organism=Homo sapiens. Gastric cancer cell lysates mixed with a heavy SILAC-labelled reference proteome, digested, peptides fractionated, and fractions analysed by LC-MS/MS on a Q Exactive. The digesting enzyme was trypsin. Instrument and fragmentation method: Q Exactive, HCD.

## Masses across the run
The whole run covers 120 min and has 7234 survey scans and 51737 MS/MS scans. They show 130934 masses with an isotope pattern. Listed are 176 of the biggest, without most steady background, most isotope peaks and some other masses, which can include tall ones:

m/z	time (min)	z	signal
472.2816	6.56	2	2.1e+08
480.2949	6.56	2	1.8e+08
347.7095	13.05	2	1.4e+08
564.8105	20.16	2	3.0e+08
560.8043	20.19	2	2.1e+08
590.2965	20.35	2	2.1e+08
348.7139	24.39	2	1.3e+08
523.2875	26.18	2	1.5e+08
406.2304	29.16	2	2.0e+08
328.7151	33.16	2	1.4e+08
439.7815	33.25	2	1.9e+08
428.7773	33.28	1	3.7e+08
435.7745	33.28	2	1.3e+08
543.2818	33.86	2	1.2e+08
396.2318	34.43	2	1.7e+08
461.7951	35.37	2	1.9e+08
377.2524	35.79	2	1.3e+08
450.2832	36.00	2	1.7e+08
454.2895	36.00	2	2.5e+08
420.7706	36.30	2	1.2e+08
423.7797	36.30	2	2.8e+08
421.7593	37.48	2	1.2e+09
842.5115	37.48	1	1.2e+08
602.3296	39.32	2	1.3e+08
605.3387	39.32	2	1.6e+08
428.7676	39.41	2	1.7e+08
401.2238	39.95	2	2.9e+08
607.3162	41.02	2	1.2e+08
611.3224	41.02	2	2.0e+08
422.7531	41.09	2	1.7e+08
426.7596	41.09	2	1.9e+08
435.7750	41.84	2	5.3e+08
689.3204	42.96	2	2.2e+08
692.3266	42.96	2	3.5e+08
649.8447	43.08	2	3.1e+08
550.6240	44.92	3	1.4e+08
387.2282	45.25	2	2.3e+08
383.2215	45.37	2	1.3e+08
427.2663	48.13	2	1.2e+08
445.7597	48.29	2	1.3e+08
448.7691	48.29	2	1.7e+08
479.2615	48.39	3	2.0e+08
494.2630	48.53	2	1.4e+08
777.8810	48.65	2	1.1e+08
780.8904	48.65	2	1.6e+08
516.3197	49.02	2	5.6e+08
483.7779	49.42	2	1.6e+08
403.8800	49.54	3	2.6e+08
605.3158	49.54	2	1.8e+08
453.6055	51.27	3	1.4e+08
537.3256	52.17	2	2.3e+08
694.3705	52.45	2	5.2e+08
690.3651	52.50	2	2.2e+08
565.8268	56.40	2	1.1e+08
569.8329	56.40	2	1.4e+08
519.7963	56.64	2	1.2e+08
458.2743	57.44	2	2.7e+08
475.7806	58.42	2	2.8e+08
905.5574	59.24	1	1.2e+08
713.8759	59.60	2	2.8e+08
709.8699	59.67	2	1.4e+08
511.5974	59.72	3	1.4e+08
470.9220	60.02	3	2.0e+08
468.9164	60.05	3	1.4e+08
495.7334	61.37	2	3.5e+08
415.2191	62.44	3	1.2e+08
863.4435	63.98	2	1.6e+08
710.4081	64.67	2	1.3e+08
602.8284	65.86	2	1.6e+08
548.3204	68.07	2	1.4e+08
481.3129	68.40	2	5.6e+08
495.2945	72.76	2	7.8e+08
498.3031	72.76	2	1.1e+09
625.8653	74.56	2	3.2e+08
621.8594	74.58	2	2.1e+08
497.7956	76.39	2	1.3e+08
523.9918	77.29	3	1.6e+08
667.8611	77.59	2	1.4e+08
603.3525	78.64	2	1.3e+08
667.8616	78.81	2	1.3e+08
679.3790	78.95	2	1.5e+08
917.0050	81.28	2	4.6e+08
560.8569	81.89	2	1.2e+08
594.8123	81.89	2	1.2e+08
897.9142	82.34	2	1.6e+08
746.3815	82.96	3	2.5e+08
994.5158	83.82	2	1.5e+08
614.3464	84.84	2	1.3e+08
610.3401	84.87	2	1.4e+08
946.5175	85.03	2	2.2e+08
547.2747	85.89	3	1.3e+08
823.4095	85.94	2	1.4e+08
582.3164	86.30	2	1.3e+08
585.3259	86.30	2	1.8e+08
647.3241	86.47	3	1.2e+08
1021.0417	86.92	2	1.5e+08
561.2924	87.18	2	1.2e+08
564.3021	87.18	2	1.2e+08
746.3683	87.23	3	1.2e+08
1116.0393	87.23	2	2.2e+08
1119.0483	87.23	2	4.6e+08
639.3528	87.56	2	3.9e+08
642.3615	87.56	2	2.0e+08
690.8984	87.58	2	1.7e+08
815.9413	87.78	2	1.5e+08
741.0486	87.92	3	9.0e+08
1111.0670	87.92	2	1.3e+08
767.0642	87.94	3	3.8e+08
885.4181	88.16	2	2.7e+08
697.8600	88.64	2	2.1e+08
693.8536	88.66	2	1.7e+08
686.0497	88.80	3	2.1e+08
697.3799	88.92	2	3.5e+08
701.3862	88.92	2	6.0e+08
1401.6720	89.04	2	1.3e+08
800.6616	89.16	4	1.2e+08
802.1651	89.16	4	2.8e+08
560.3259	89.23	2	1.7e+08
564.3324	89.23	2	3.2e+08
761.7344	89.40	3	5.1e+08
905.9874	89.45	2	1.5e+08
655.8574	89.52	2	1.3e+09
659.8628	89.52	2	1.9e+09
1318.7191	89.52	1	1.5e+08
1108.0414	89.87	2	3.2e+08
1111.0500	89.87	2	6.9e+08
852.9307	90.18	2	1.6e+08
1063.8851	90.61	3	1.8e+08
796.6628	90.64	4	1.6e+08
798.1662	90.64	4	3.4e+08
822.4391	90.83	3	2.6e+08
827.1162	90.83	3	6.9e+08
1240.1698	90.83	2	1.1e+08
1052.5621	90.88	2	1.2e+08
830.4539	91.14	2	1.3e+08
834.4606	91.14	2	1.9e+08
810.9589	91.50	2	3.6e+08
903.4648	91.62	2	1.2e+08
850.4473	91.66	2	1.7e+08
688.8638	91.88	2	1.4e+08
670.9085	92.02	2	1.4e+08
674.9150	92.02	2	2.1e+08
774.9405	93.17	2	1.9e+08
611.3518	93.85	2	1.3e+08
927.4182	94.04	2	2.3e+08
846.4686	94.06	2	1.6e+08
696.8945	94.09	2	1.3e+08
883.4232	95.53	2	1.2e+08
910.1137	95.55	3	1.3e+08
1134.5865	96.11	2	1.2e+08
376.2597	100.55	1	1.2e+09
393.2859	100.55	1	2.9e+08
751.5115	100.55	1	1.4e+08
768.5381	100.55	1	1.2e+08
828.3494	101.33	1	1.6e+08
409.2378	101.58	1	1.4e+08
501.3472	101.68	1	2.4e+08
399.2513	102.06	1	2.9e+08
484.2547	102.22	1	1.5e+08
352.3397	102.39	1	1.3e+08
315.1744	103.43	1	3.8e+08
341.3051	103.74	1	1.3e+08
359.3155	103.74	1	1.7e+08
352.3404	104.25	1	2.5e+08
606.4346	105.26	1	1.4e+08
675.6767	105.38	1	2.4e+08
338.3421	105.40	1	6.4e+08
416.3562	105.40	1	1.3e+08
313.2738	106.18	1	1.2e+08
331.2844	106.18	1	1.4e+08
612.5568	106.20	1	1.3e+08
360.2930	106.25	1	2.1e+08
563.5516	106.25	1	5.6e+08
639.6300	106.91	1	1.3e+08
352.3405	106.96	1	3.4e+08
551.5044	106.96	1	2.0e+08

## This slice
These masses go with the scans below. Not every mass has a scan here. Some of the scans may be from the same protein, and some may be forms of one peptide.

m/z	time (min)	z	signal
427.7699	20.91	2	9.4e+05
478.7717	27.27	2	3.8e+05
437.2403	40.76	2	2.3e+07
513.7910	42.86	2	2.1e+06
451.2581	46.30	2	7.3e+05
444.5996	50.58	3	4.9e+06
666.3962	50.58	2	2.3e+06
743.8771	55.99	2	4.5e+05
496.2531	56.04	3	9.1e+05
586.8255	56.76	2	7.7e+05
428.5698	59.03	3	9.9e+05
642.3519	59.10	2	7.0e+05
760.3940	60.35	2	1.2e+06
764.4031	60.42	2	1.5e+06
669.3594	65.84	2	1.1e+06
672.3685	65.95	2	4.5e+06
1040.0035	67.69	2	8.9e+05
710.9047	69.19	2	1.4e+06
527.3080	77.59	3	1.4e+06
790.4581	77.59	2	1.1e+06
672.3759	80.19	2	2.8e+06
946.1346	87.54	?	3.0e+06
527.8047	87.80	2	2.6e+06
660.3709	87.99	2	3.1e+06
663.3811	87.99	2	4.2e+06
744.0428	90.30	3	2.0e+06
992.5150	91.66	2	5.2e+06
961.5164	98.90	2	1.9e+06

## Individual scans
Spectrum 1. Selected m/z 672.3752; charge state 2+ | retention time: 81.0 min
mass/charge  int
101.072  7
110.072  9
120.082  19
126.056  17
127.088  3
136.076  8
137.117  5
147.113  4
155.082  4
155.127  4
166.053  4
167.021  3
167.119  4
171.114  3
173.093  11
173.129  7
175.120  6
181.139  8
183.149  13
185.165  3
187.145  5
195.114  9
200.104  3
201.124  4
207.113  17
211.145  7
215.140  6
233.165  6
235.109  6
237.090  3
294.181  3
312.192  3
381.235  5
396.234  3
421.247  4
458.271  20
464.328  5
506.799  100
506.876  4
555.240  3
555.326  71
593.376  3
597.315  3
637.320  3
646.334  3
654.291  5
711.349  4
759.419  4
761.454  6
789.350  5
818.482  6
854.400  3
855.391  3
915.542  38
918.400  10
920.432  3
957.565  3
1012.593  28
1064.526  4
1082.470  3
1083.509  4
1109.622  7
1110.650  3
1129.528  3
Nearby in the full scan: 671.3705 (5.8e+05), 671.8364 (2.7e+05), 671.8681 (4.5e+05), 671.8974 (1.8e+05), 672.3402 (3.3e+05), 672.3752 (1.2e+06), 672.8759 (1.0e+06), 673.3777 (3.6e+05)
Fragment assignments:
181.139 y1
464.328 y4
593.376 y5
761.454 y7
381.235 y7^2
818.482 y8
915.542 y9
458.271 y9^2
1012.593 y10
506.799 y10^2
555.326 y11^2
235.109 b2
207.113 a2
127.088 int(PG-CO)
155.082 int(PG)
167.119 int(PP-CO)
171.114 int(GL)
195.114 int(PP)
120.082 immonium F
Top candidate: SFPPPGPAEGLLR(+6)
Probability correct: 0.99
From: Methylosome subunit pICln (CLNS1A, P54105)

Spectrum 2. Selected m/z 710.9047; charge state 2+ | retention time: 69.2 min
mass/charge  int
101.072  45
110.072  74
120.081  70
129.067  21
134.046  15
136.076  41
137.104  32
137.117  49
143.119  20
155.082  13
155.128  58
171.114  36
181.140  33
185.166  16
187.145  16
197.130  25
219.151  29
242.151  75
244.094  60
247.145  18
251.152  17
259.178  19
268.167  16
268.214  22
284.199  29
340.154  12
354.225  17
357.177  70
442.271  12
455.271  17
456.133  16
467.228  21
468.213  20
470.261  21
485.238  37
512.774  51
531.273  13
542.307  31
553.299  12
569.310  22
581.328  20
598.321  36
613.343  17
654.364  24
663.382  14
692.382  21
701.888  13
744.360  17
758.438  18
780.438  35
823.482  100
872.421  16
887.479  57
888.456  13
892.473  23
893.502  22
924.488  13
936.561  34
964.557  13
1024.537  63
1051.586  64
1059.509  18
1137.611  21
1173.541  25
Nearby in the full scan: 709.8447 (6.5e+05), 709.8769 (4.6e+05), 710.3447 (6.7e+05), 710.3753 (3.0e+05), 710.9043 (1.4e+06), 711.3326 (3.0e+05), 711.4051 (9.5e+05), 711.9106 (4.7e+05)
Fragment assignments:
155.128 y1
268.214 y2
758.438 y6
887.479 y7
1024.537 y8
512.774 y8^2
1137.611 y9
569.310 y9^2
654.364 y11^2
171.114 b2
284.199 b3
663.382 b6
924.488 b8
137.117 y1-H2O
143.119 a2
701.888 precursor-H2O^2
101.072 immonium Q
110.072 immonium H
120.081 immonium F
Top candidate: IGILHENFQTLK(+8)
Probability correct: 0.99
From: Cytoplasmic dynein 1 light intermediate chain 1 (DYNC1LI1, Q9Y6G9)

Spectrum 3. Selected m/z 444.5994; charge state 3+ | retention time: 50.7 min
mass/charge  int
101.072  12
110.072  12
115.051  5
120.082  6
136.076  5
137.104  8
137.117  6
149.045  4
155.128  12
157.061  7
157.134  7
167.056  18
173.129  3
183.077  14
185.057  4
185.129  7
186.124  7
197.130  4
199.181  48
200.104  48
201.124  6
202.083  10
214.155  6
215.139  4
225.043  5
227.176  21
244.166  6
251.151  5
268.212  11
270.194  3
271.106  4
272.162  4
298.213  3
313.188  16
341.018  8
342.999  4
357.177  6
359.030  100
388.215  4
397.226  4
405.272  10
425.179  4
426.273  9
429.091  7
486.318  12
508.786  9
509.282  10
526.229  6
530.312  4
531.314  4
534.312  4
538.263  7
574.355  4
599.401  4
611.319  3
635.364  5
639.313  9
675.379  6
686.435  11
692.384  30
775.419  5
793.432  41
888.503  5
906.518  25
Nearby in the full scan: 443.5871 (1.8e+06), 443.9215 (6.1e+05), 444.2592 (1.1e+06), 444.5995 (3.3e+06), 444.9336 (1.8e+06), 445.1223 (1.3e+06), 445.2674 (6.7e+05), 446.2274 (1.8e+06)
Fragment assignments:
155.128 y1
268.212 y2
405.272 y3
534.312 y4
635.364 y5
692.384 y6
793.432 y7
906.518 y8
227.176 b2
298.213 b3
426.273 b4
137.117 y1-H2O
775.419 y7-H2O
388.215 y7-H2O^2
888.503 y8-H2O
508.786 y9-H2O^2
509.282 y9-NH3^2
199.181 a2
272.162 int(ITG)
313.188 int(LAQ)
425.179 int(GTEH)
101.072 immonium Q
110.072 immonium H
Top candidate: ILAQITGTEHLK(+8)
Probability correct: 0.99
From: PDZ and LIM domain protein 5 (PDLIM5, Q96HC4)

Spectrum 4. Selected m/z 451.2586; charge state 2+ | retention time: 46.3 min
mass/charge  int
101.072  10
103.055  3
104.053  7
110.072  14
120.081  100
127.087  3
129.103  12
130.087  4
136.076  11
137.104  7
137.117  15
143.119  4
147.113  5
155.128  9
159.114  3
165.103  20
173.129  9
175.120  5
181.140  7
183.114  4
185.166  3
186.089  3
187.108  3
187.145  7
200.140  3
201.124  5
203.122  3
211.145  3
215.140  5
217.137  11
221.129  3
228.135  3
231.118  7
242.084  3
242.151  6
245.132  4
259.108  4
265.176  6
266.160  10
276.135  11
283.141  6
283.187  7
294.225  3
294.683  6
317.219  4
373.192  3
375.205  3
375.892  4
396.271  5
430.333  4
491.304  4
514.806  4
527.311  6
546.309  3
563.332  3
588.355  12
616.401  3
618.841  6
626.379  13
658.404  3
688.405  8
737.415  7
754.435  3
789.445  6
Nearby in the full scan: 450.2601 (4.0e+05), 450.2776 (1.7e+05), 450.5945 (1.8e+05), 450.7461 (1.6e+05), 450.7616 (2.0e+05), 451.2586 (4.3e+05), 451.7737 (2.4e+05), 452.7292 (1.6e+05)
Fragment assignments:
155.128 y1
283.187 y2
396.271 y3
527.311 y4
626.379 y5
754.435 y6
276.135 b2
375.205 b3
137.117 y1-H2O
265.176 y2-H2O
266.160 y2-NH3
737.415 y6-NH3
259.108 b2-NH3
373.192 int(MIQ)
101.072 immonium Q
104.053 immonium M
120.081 immonium F
Top candidate: FQVMIQK(+8)
Probability correct: 0.99
From: Trafficking protein particle complex subunit 6B (TRAPPC6B, Q86SZ2)

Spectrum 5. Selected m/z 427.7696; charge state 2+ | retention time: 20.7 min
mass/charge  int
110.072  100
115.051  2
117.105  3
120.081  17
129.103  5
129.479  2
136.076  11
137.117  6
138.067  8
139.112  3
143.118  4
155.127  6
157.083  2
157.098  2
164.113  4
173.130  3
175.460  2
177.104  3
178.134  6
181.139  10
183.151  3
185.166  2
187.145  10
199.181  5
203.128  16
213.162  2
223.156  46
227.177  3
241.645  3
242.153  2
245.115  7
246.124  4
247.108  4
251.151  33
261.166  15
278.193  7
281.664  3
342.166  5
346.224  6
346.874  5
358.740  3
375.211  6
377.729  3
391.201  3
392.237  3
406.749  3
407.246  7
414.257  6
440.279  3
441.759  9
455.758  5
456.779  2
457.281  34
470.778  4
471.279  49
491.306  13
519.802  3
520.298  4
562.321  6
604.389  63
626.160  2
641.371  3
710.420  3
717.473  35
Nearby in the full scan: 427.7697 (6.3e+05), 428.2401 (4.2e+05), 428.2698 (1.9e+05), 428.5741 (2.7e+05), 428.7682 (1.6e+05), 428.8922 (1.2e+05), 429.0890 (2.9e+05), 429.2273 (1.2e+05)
Fragment assignments:
181.139 y1
278.193 y2
392.237 y3
491.306 y4
604.389 y5
717.473 y6
251.151 b2
164.113 y1-NH3
261.166 y2-NH3
375.211 y3-NH3
346.224 b3-H2O
223.156 a2
185.166 int(LV-CO)
199.181 int(LL-CO)
213.162 int(LV)
227.177 int(LL)
110.072 immonium H
Top candidate: HLLVNPR(+6)
Probability correct: 0.99
From: Actin-related protein 10 (ACTR10, Q9NZ32)

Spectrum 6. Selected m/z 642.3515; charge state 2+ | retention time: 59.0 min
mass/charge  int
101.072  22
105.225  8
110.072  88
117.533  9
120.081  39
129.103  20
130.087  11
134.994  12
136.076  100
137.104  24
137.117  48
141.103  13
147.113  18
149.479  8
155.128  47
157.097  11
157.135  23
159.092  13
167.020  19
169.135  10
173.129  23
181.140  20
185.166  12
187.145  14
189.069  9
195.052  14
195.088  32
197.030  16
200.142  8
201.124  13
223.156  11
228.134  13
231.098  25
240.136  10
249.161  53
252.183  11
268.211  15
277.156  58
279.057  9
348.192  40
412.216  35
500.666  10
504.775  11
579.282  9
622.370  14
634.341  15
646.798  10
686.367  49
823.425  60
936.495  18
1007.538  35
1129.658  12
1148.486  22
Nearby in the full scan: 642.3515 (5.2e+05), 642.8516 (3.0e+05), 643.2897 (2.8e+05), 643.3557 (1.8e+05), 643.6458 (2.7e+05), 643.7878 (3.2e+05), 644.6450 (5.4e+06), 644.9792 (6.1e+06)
Fragment assignments:
155.128 y1
268.211 y2
686.367 y6
823.425 y7
412.216 y7^2
1007.538 y9
277.156 b2
348.192 b3
137.117 y1-H2O
249.161 a2
189.069 int(GM)
195.088 int(HG)
231.098 int(ET)
110.072 immonium H
136.076 immonium Y
Top candidate: YLAIHGMETLK(+8)
Probability correct: 0.99
From: Zinc finger protein 346 (ZNF346, Q9UL40)

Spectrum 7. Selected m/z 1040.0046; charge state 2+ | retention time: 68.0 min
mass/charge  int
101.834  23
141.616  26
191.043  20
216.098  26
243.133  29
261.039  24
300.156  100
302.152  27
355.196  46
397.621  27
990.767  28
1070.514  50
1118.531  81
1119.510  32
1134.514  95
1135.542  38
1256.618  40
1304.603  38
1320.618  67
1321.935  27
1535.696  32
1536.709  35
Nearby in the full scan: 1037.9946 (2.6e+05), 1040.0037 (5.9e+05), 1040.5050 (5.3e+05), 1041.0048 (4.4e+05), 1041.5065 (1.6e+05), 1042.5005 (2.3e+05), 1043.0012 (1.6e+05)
Fragment assignments:
1134.514 y10
1320.618 y12
1535.696 y14
243.133 b2
300.156 b3
1119.510 b11
1070.514 y10-CH4SO
1256.618 y12-CH4SO
302.152 int(GML)
1536.709 y14 iso1
Top candidate: LEGMLSQSVSSQYNM(ox)AGVR(+6)
Probability correct: 0.85
Competing matches: something unlisted - 0.15
From: Methylosome subunit pICln (CLNS1A, P54105)

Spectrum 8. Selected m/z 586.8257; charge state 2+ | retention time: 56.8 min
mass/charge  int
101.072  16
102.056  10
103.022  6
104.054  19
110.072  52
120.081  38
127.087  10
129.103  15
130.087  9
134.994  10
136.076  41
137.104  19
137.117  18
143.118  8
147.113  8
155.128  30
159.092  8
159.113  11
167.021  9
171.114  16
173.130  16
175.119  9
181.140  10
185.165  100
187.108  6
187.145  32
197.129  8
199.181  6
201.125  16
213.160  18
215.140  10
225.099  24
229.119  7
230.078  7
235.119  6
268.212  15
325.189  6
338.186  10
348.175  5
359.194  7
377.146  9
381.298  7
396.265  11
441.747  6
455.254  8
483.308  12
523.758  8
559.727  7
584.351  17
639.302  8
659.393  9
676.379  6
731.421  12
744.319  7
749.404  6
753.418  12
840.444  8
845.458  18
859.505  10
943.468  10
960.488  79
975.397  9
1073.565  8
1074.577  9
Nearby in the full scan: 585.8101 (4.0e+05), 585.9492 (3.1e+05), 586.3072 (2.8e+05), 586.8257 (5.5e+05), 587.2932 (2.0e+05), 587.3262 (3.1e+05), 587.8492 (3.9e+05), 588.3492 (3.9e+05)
Fragment assignments:
155.128 y1
268.212 y2
396.265 y3
483.308 y4
584.351 y5
731.421 y6
845.458 y7
960.488 y8
1073.565 y9
213.160 b2
137.117 y1-H2O
943.468 y8-NH3
185.165 a2
377.146 int(DNF)
101.072 immonium Q
120.081 immonium F
1074.577 y9 iso1
Top candidate: VIDNFTSQLK(+8)
Probability correct: 0.99
From: CAP-Gly domain-containing linker protein 1 (CLIP1, P30622)

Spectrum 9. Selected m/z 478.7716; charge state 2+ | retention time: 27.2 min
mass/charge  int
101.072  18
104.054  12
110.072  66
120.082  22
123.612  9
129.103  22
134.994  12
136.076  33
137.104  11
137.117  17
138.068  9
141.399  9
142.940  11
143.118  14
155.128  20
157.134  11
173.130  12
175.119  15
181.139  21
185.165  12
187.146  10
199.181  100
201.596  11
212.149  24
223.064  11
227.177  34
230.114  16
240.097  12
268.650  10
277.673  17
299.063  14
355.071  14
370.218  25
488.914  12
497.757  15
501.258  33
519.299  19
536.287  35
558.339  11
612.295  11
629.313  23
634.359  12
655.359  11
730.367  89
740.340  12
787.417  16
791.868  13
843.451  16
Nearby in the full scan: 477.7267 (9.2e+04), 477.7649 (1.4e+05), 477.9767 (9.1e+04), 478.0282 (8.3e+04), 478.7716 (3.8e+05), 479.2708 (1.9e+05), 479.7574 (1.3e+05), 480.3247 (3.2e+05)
Fragment assignments:
155.128 y1
212.149 y2
370.218 y4
501.258 y5
629.313 y6
730.367 y7
843.451 y8
227.177 b2
137.117 y1-H2O
612.295 y6-NH3
199.181 a2
101.072 immonium Q
104.054 immonium M
Top candidate: LLTQMSAGK(+8)
Probability correct: 0.99
From: Trafficking protein particle complex subunit 6B (TRAPPC6B, Q86SZ2)

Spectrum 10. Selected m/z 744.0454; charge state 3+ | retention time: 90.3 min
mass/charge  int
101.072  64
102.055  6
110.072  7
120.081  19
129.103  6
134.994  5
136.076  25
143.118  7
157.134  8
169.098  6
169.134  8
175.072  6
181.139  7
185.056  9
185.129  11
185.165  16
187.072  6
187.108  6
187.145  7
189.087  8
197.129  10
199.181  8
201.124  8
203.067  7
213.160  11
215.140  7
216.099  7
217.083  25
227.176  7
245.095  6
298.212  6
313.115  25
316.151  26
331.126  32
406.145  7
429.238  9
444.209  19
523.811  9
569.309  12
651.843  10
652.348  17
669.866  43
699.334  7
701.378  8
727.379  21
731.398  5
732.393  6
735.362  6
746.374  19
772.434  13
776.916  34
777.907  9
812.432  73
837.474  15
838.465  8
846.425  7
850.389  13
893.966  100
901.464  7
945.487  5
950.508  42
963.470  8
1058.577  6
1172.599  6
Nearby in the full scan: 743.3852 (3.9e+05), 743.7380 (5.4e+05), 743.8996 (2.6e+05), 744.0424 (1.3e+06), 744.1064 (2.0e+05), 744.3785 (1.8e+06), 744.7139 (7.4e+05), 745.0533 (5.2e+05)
Fragment assignments:
181.139 y1
523.811 y9^2
669.866 y11^2
727.379 y12^2
776.916 y13^2
812.432 y14^2
893.966 y15^2
950.508 y16^2
203.067 b2
331.126 b3
444.209 b4
185.056 b2-H2O
313.115 b3-H2O
175.072 a2
187.145 int(TL-CO)
197.129 int(TL-H2O)
215.140 int(TL)
216.099 int(SQ)
101.072 immonium Q
102.055 immonium E
120.081 immonium F
136.076 immonium Y
Top candidate: DSQLYAVDYETLTR(+6)PFSGR(+6)
Probability correct: 0.99
From: Small ribosomal subunit protein mS34 (MRPS34, P82930)

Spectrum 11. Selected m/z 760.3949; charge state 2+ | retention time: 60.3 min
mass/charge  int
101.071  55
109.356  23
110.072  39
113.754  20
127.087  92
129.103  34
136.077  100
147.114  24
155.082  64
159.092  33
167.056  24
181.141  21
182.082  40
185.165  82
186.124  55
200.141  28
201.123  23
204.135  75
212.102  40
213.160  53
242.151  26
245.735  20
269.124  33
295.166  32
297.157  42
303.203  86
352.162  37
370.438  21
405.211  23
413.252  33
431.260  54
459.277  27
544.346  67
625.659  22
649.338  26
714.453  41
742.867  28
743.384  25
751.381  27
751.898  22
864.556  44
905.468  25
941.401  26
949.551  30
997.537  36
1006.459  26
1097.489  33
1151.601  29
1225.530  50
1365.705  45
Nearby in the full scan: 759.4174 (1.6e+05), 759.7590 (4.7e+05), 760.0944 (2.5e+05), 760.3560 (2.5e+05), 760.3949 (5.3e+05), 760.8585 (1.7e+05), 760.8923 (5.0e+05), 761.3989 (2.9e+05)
Fragment assignments:
147.114 y1
204.135 y2
303.203 y3
431.260 y4
544.346 y5
714.453 y7
1365.705 y14
155.082 b2
212.102 b3
269.124 b4
129.103 y1-H2O
186.124 y2-H2O
413.252 y4-H2O
352.162 b5-H2O
127.087 a2
751.381 precursor-H2O^2
185.165 int(VI-CO)
213.160 int(VI)
242.151 int(IQ)
405.211 int(AYAV)
101.071 immonium Q
136.077 immonium Y
Top candidate: GPGGTSDAYAVIQVGK
Probability correct: 0.99
From: Rab11 family-interacting protein 1 (RAB11FIP1, Q6WKZ4)

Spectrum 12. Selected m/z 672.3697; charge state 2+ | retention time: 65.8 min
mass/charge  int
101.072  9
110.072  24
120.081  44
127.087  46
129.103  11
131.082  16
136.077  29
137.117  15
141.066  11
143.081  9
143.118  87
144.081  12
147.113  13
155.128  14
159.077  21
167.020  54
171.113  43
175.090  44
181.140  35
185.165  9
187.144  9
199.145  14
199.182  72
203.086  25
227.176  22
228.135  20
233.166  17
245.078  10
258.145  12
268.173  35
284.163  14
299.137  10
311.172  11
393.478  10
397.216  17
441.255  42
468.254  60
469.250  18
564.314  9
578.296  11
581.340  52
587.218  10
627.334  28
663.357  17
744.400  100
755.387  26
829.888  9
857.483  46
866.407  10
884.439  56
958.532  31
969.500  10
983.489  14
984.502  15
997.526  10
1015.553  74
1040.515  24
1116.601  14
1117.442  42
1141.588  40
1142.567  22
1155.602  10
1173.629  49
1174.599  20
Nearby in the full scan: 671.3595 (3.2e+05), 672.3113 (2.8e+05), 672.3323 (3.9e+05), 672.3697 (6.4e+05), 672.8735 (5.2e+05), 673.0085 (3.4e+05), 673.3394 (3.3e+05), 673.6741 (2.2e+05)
Fragment assignments:
181.140 y1
268.173 y2
397.216 y3
468.254 y4
581.340 y5
744.400 y6
857.483 y7
958.532 y8
1015.553 y9
1116.601 y10
1173.629 y11
171.113 b2
228.135 b3
564.314 y5-NH3
1155.602 y11-H2O
311.172 b4-H2O
143.118 a2
663.357 precursor-H2O^2
131.082 int(GT-CO)
141.066 int(GT-H2O)
159.077 int(GT)
136.077 immonium Y
Top candidate: GLGTGTLYIAESR(+6)
Probability correct: 0.99
From: Methylosome subunit pICln (CLNS1A, P54105)

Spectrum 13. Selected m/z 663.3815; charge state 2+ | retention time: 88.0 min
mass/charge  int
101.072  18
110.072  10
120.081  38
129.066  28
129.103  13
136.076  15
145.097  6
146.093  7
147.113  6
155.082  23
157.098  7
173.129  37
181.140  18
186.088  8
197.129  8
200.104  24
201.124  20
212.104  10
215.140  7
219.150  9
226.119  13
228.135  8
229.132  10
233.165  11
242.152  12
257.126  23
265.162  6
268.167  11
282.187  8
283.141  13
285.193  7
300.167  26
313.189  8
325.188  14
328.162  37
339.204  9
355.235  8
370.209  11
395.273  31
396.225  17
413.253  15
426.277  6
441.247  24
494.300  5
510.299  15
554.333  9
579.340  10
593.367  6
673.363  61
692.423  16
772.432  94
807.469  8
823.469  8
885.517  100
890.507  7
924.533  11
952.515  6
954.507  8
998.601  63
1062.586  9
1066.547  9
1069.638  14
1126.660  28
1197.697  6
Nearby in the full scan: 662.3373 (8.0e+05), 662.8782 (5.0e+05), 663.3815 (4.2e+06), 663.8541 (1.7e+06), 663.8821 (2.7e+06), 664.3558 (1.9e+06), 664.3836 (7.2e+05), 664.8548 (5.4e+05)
Fragment assignments:
181.140 y1
282.187 y2
395.273 y3
510.299 y4
673.363 y5
772.432 y6
885.517 y7
998.601 y8
1069.638 y9
1126.660 y10
1197.697 y11
129.066 b2
200.104 b3
257.126 b4
328.162 b5
441.247 b6
554.333 b7
265.162 y2-NH3
101.072 a2
229.132 a4
300.167 a5
413.253 a6
197.129 int(IT-H2O)
215.140 int(IT)
242.152 int(GAL)
313.189 int(AGAL)
355.235 int(GALL)
136.076 immonium Y
Top candidate: GAAGALLVYDITR(+6)
Probability correct: 0.99
From: Ras-related protein Rab-2B (RAB2B, Q8WUD1) (or a close relative)

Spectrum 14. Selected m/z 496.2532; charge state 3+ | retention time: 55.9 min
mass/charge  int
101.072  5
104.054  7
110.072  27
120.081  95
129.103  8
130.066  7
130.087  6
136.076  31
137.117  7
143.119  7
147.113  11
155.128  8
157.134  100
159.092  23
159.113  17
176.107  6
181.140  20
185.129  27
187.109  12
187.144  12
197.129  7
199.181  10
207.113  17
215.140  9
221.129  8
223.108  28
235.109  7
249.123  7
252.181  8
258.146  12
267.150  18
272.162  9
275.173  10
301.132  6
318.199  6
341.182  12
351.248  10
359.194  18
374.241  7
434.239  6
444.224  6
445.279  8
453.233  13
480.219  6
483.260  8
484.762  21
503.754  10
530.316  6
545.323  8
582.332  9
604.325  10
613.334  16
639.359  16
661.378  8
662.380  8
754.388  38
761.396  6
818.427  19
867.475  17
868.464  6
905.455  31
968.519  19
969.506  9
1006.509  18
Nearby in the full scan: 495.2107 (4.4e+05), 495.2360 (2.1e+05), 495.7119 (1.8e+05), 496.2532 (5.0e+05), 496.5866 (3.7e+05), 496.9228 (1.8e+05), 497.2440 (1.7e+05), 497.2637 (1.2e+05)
Fragment assignments:
181.140 y1
318.199 y2
545.323 y4
761.396 y6
818.427 y7
905.455 y8
453.233 y8^2
1006.509 y9
503.754 y9^2
187.109 b2
444.224 y8-H2O^2
159.113 a2
110.072 immonium H
120.081 immonium F
Top candidate: VSFFTSGSENLHR(+6)
Probability correct: 0.99
From: 2-oxoglutarate and iron-dependent oxygenase domain-containing protein 3 (OGFOD3, Q6PK18)

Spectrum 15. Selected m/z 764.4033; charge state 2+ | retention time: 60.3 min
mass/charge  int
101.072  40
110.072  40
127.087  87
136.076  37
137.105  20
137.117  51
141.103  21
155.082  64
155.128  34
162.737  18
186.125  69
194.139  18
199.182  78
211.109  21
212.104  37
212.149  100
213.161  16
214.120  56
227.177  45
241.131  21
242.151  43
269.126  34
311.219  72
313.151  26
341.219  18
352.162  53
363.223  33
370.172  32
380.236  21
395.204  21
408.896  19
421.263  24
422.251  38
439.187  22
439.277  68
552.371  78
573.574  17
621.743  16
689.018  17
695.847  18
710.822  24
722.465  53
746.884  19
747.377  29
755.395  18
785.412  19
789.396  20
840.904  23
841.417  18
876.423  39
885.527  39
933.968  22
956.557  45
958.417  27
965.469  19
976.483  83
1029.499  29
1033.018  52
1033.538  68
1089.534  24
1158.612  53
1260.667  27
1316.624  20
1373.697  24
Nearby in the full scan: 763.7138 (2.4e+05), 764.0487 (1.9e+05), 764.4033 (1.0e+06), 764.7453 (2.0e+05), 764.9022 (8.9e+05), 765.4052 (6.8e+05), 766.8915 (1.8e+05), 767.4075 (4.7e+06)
Compared with scan 11, the neutral mass is about 8.02 Da heavier. The peaks in common include scan 11's b2, b3 and b4. Shifted by that mass: scan 11's y1 to 155.128, y2 to 212.149, y3 to 311.219, y4 to 439.277, y7 to 722.465.
Fragment assignments:
155.128 y1
212.149 y2
311.219 y3
439.277 y4
722.465 y7
885.527 y8
956.557 y9
1158.612 y11
155.082 b2
212.104 b3
269.126 b4
370.172 b5
1089.534 b12
1316.624 b14
1373.697 b15
137.117 y1-H2O
194.139 y2-H2O
421.263 y4-H2O
422.251 y4-NH3
352.162 b5-H2O
439.187 b6-H2O
958.417 b11-H2O
127.087 a2
241.131 a4
755.395 precursor-H2O^2
213.161 int(VI)
242.151 int(IQ)
313.151 int(PGGT)
341.219 int(VIQ)
101.072 immonium Q
136.076 immonium Y
Top candidate: GPGGTSDAYAVIQVGK(+8)
Probability correct: 0.99
From: Rab11 family-interacting protein 1 (RAB11FIP1, Q6WKZ4)

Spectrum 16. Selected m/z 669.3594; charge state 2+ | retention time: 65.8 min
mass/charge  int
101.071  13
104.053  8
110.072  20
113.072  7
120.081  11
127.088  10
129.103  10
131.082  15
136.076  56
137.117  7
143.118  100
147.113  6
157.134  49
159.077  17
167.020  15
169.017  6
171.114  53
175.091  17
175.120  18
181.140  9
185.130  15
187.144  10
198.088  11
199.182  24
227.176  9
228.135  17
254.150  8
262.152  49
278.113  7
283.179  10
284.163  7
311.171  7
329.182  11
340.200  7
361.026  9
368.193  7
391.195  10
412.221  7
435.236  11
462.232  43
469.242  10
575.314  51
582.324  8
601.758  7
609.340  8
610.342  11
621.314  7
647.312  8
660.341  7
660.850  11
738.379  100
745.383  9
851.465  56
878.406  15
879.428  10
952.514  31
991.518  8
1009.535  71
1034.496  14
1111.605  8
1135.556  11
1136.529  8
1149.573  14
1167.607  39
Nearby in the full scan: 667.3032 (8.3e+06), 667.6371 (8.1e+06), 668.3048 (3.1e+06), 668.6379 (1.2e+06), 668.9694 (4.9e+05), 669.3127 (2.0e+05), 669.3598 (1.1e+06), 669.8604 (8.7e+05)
Against scan 12, the neutral mass is about 6.02 Da lighter. Shared peaks include scan 12's b2 and b3. Shifted by that mass: that scan's y1 to 175.120, y2 to 262.152, y3 to 391.195, y4 to 462.232, y5 to 575.314.
Fragment assignments:
175.120 y1
262.152 y2
391.195 y3
462.232 y4
575.314 y5
738.379 y6
851.465 y7
952.514 y8
1009.535 y9
1167.607 y11
171.114 b2
228.135 b3
329.182 b4
991.518 y9-H2O
311.171 b4-H2O
368.193 b5-H2O
469.242 b6-H2O
582.324 b7-H2O
745.383 b8-H2O
143.118 a2
660.850 precursor-NH3^2
131.082 int(GT-CO)
157.134 int(IA-CO)
159.077 int(GT)
185.130 int(IA)
136.076 immonium Y
Top candidate: GLGTGTLYIAESR
Probability correct: 0.99
From: Methylosome subunit pICln (CLNS1A, P54105)

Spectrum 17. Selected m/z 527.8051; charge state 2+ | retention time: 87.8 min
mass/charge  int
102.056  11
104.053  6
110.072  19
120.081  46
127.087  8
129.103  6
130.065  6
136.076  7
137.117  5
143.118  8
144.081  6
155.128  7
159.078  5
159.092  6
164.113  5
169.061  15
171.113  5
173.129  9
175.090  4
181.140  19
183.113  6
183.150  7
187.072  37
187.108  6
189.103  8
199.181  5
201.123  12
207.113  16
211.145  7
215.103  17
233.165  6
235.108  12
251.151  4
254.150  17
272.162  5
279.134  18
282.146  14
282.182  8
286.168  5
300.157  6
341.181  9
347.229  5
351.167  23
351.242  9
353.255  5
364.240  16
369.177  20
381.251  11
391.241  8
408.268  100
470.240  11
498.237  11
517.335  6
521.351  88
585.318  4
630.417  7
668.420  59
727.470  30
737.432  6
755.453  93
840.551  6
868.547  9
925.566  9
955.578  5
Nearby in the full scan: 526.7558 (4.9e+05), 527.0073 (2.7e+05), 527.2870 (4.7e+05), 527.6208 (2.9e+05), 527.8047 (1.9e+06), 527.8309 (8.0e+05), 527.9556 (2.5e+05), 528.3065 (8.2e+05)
Fragment assignments:
181.140 y1
351.242 y3
408.268 y4
521.351 y5
668.420 y6
755.453 y7
925.566 y9
187.072 b2
300.157 b3
164.113 y1-NH3
391.241 y4-NH3
169.061 b2-H2O
282.146 b3-H2O
369.177 b4-H2O
102.056 a1
159.078 a2
272.162 a3
143.118 int(GL-CO)
171.113 int(GL)
173.129 int(LS-CO)
183.113 int(LS-H2O)
201.123 int(LS)
207.113 int(SF-CO)
235.108 int(SF)
120.081 immonium F
Top candidate: EGLSFLGGLR(+6)
Probability correct: 0.99
From: Rab11 family-interacting protein 1 (RAB11FIP1, Q6WKZ4)

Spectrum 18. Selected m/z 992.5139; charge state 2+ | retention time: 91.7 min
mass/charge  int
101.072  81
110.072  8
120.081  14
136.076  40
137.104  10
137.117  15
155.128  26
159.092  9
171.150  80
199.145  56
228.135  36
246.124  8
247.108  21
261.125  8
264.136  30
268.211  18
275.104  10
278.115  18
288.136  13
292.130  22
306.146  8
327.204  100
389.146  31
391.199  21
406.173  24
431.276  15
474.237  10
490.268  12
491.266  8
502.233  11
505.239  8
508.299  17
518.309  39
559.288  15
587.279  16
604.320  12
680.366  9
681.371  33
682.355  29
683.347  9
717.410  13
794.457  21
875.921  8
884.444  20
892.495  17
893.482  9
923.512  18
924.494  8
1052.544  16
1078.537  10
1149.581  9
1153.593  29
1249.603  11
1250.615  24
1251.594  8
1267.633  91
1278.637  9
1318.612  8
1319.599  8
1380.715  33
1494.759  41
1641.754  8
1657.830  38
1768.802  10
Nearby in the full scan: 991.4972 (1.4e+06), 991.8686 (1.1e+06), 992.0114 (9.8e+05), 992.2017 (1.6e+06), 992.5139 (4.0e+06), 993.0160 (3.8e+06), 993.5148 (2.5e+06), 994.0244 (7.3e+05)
Fragment assignments:
155.128 y1
268.211 y2
431.276 y3
518.309 y4
681.371 y5
794.457 y6
1052.544 y8
1153.593 y9
1267.633 y10
1380.715 y11
1494.759 y12
1657.830 y13
199.145 b2
327.204 b3
490.268 b4
137.117 y1-H2O
1250.615 y10-NH3
682.355 y11-NH3^2
884.444 y14-H2O^2
587.279 b5-NH3
171.150 a2
228.135 int(VQ)
264.136 int(QY-CO)
278.115 int(YN)
292.130 int(QY)
391.199 int(VQY)
406.173 int(QYN)
505.239 int(VQYN)
101.072 immonium Q
136.076 immonium Y
Top candidate: VVQYNINTEELYSYLK(+8)
Probability correct: 0.99
From: Actin-related protein 10 (ACTR10, Q9NZ32)

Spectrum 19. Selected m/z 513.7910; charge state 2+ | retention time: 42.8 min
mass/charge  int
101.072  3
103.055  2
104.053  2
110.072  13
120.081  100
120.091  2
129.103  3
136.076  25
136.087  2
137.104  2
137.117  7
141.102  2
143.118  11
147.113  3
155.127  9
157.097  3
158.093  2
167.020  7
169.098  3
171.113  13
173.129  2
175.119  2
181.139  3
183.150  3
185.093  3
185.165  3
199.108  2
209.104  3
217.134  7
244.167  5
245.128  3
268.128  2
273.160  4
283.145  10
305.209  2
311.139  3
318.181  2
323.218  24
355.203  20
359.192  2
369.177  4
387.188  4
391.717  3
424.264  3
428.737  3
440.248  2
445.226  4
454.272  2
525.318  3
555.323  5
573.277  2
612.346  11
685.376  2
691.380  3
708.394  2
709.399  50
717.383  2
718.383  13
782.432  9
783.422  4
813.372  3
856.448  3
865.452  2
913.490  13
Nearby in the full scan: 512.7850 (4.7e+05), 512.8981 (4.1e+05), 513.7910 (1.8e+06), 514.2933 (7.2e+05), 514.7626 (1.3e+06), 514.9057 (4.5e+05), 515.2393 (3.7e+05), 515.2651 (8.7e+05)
Fragment assignments:
155.127 y1
323.218 y3
424.264 y4
525.318 y5
612.346 y6
709.399 y7
355.203 y7^2
428.737 y8^2
913.490 y9
171.113 b2
318.181 b3
137.117 y1-H2O
305.209 y3-H2O
143.118 a2
141.102 int(PA-CO)
157.097 int(PS-CO)
169.098 int(PA)
185.093 int(PS)
199.108 int(TP)
217.134 int(FP-CO)
245.128 int(FP)
387.188 int(PSTT)
120.081 immonium F
Top candidate: IGFPSTTPAK(+8)
Probability correct: 0.99
From: CAP-Gly domain-containing linker protein 1 (CLIP1, P30622)

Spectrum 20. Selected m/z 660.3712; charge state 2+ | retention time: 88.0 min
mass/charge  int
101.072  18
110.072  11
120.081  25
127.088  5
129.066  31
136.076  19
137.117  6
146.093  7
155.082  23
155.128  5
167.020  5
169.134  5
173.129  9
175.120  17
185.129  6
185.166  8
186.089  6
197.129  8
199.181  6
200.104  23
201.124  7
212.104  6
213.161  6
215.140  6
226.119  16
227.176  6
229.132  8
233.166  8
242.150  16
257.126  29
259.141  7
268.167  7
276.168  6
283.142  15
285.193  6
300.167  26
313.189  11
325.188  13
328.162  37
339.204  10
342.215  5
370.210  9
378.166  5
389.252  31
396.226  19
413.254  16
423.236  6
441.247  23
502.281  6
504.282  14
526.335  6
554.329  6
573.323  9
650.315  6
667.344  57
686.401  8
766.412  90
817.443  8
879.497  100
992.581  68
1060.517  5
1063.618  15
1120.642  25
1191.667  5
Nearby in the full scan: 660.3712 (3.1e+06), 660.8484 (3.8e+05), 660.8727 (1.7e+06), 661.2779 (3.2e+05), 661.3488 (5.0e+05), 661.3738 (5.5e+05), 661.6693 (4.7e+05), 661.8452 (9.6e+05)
Compared with scan 13, the neutral mass is about 6.02 Da lighter. The peaks in common include that scan's b2, b3, b4, b5, b6 and b7. Shifted by that mass: that scan's y1 to 175.120, y2 to 276.168, y3 to 389.252, y4 to 504.282, y5 to 667.344.
Fragment assignments:
175.120 y1
276.168 y2
389.252 y3
504.282 y4
667.344 y5
766.412 y6
879.497 y7
992.581 y8
1063.618 y9
1120.642 y10
1191.667 y11
129.066 b2
200.104 b3
257.126 b4
328.162 b5
441.247 b6
554.329 b7
259.141 y2-NH3
650.315 y5-NH3
423.236 b6-H2O
101.072 a2
229.132 a4
300.167 a5
413.254 a6
526.335 a7
185.129 int(AL)
185.166 int(LV-CO)
197.129 int(IT-H2O)
199.181 int(LL-CO)
213.161 int(LV)
215.140 int(IT)
227.176 int(LL)
242.150 int(GAL)
313.189 int(AGAL)
378.166 int(VYD)
136.076 immonium Y
Top candidate: GAAGALLVYDITR
Probability correct: 0.99
From: Ras-related protein Rab-2B (RAB2B, Q8WUD1) (or a close relative)

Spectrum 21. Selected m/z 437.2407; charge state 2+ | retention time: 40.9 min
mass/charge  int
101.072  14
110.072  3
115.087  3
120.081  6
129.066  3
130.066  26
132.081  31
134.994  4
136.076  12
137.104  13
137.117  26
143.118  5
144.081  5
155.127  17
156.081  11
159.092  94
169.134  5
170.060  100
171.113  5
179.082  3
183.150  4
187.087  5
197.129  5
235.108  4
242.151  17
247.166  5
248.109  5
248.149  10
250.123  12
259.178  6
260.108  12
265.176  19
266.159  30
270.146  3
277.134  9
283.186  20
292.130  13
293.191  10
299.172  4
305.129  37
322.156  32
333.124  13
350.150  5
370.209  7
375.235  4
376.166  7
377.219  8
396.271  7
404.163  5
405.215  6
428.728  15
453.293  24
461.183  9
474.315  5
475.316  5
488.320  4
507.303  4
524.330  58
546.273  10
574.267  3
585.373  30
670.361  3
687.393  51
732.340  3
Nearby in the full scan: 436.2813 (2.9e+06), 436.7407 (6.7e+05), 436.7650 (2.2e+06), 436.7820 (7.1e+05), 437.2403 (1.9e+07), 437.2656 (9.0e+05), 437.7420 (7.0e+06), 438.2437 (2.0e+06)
Fragment assignments:
155.127 y1
283.186 y2
453.293 y4
524.330 y5
687.393 y6
350.150 b2
137.117 y1-H2O
265.176 y2-H2O
266.159 y2-NH3
507.303 y5-NH3
670.361 y6-NH3
322.156 a2
428.728 precursor-NH3^2
242.151 int(ALG)
299.172 int(LGQ)
370.209 int(ALGQ)
405.215 int(YALG)
101.072 immonium Q
136.076 immonium Y
159.092 immonium W
Top candidate: WYALGQK(+8)
Probability correct: 0.70
Competing matches: something unlisted - 0.30

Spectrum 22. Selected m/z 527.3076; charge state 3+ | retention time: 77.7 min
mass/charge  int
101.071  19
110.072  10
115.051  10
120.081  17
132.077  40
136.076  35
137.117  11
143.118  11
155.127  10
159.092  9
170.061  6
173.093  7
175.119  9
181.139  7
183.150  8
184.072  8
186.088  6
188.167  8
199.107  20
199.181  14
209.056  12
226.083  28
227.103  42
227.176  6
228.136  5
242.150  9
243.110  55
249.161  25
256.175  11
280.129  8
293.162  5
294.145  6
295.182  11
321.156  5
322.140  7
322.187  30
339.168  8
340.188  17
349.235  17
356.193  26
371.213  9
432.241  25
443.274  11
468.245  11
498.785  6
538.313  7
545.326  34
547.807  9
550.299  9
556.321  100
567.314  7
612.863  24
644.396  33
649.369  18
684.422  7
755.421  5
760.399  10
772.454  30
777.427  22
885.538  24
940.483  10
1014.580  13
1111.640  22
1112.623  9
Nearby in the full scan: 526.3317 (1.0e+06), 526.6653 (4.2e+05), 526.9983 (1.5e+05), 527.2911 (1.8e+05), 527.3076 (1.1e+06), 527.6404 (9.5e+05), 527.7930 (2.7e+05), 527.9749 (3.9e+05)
Fragment assignments:
181.139 y1
295.182 y2
432.241 y3
545.326 y4
644.396 y5
772.454 y6
885.538 y7
443.274 y7^2
1014.580 y8
1111.640 y9
556.321 y9^2
612.863 y10^2
243.110 b2
356.193 b3
755.421 y6-NH3
498.785 y8-H2O^2
547.807 y9-NH3^2
226.083 b2-NH3
339.168 b3-NH3
199.107 int(PE-CO)
199.181 int(LL-CO)
227.103 int(PE)
227.176 int(LL)
228.136 int(QV)
242.150 int(QL)
340.188 int(LPE)
468.245 int(PELQ)
567.314 int(PELQV)
101.071 immonium Q
110.072 immonium H
Top candidate: NQLLPELQVIHNR(+6)
Probability correct: 0.99
From: Importin-11 (IPO11, Q9UI26)

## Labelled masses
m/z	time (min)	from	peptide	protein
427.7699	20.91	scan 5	HLLVNPR(+6)	ACTR10
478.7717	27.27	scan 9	LLTQMSAGK(+8)	TRAPPC6B
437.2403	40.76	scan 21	WYALGQK(+8) (uncertain)	-
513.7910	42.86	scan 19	IGFPSTTPAK(+8)	CLIP1
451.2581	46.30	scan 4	FQVMIQK(+8)	TRAPPC6B
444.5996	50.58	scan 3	ILAQITGTEHLK(+8)	PDLIM5
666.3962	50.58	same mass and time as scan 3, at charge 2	ILAQITGTEHLK(+8)	PDLIM5
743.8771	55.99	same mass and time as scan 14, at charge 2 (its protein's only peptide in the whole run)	VSFFTSGSENLHR(+6)	OGFOD3 (rests on one peptide)
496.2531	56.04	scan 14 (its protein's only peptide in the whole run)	VSFFTSGSENLHR(+6)	OGFOD3 (rests on one peptide)
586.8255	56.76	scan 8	VIDNFTSQLK(+8)	CLIP1
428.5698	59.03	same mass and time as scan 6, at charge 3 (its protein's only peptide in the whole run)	YLAIHGMETLK(+8)	ZNF346 (rests on one peptide)
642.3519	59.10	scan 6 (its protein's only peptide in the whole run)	YLAIHGMETLK(+8)	ZNF346 (rests on one peptide)
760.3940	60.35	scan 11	GPGGTSDAYAVIQVGK	RAB11FIP1
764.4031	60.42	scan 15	GPGGTSDAYAVIQVGK(+8)	RAB11FIP1
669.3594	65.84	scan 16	GLGTGTLYIAESR	CLNS1A
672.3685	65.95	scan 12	GLGTGTLYIAESR(+6)	CLNS1A
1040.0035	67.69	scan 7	LEGMLSQSVSSQYNM(ox)AGVR(+6)	CLNS1A
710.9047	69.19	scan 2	IGILHENFQTLK(+8)	DYNC1LI1
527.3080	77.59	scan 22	NQLLPELQVIHNR(+6)	IPO11
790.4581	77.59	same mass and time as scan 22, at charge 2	NQLLPELQVIHNR(+6)	IPO11
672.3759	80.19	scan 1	SFPPPGPAEGLLR(+6)	CLNS1A
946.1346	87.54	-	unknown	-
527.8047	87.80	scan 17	EGLSFLGGLR(+6)	RAB11FIP1
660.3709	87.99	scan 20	GAAGALLVYDITR	RAB2B (or a close relative)
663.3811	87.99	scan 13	GAAGALLVYDITR(+6)	RAB2B (or a close relative)
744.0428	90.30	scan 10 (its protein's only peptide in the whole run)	DSQLYAVDYETLTR(+6)PFSGR(+6)	MRPS34 (rests on one peptide)
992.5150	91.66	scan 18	VVQYNINTEELYSYLK(+8)	ACTR10
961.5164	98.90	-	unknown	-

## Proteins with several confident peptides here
- Scans 1, 7, 12 and 16: 3 peptides of Methylosome subunit pICln (CLNS1A, P54105). These scans cover residues 6-18, 31-43 and 188-206 of its 237 residues.
- Scans 4 and 9: 2 peptides of Trafficking protein particle complex subunit 6B (TRAPPC6B, Q86SZ2). These scans cover residues 101-109 and 151-157 of its 158 residues.
- Scans 5 and 18: 2 peptides of Actin-related protein 10 (ACTR10, Q9NZ32). These scans cover residues 54-69 and 79-85 of its 417 residues.
- Scans 8 and 19: 2 peptides of CAP-Gly domain-containing linker protein 1 (CLIP1, P30622). These scans cover residues 281-290 and 758-767 of its 1438 residues.
- Scans 11, 15 and 17: 2 peptides of Rab11 family-interacting protein 1 (RAB11FIP1, Q6WKZ4). These scans cover residues 34-49 and 297-306 of its 1283 residues.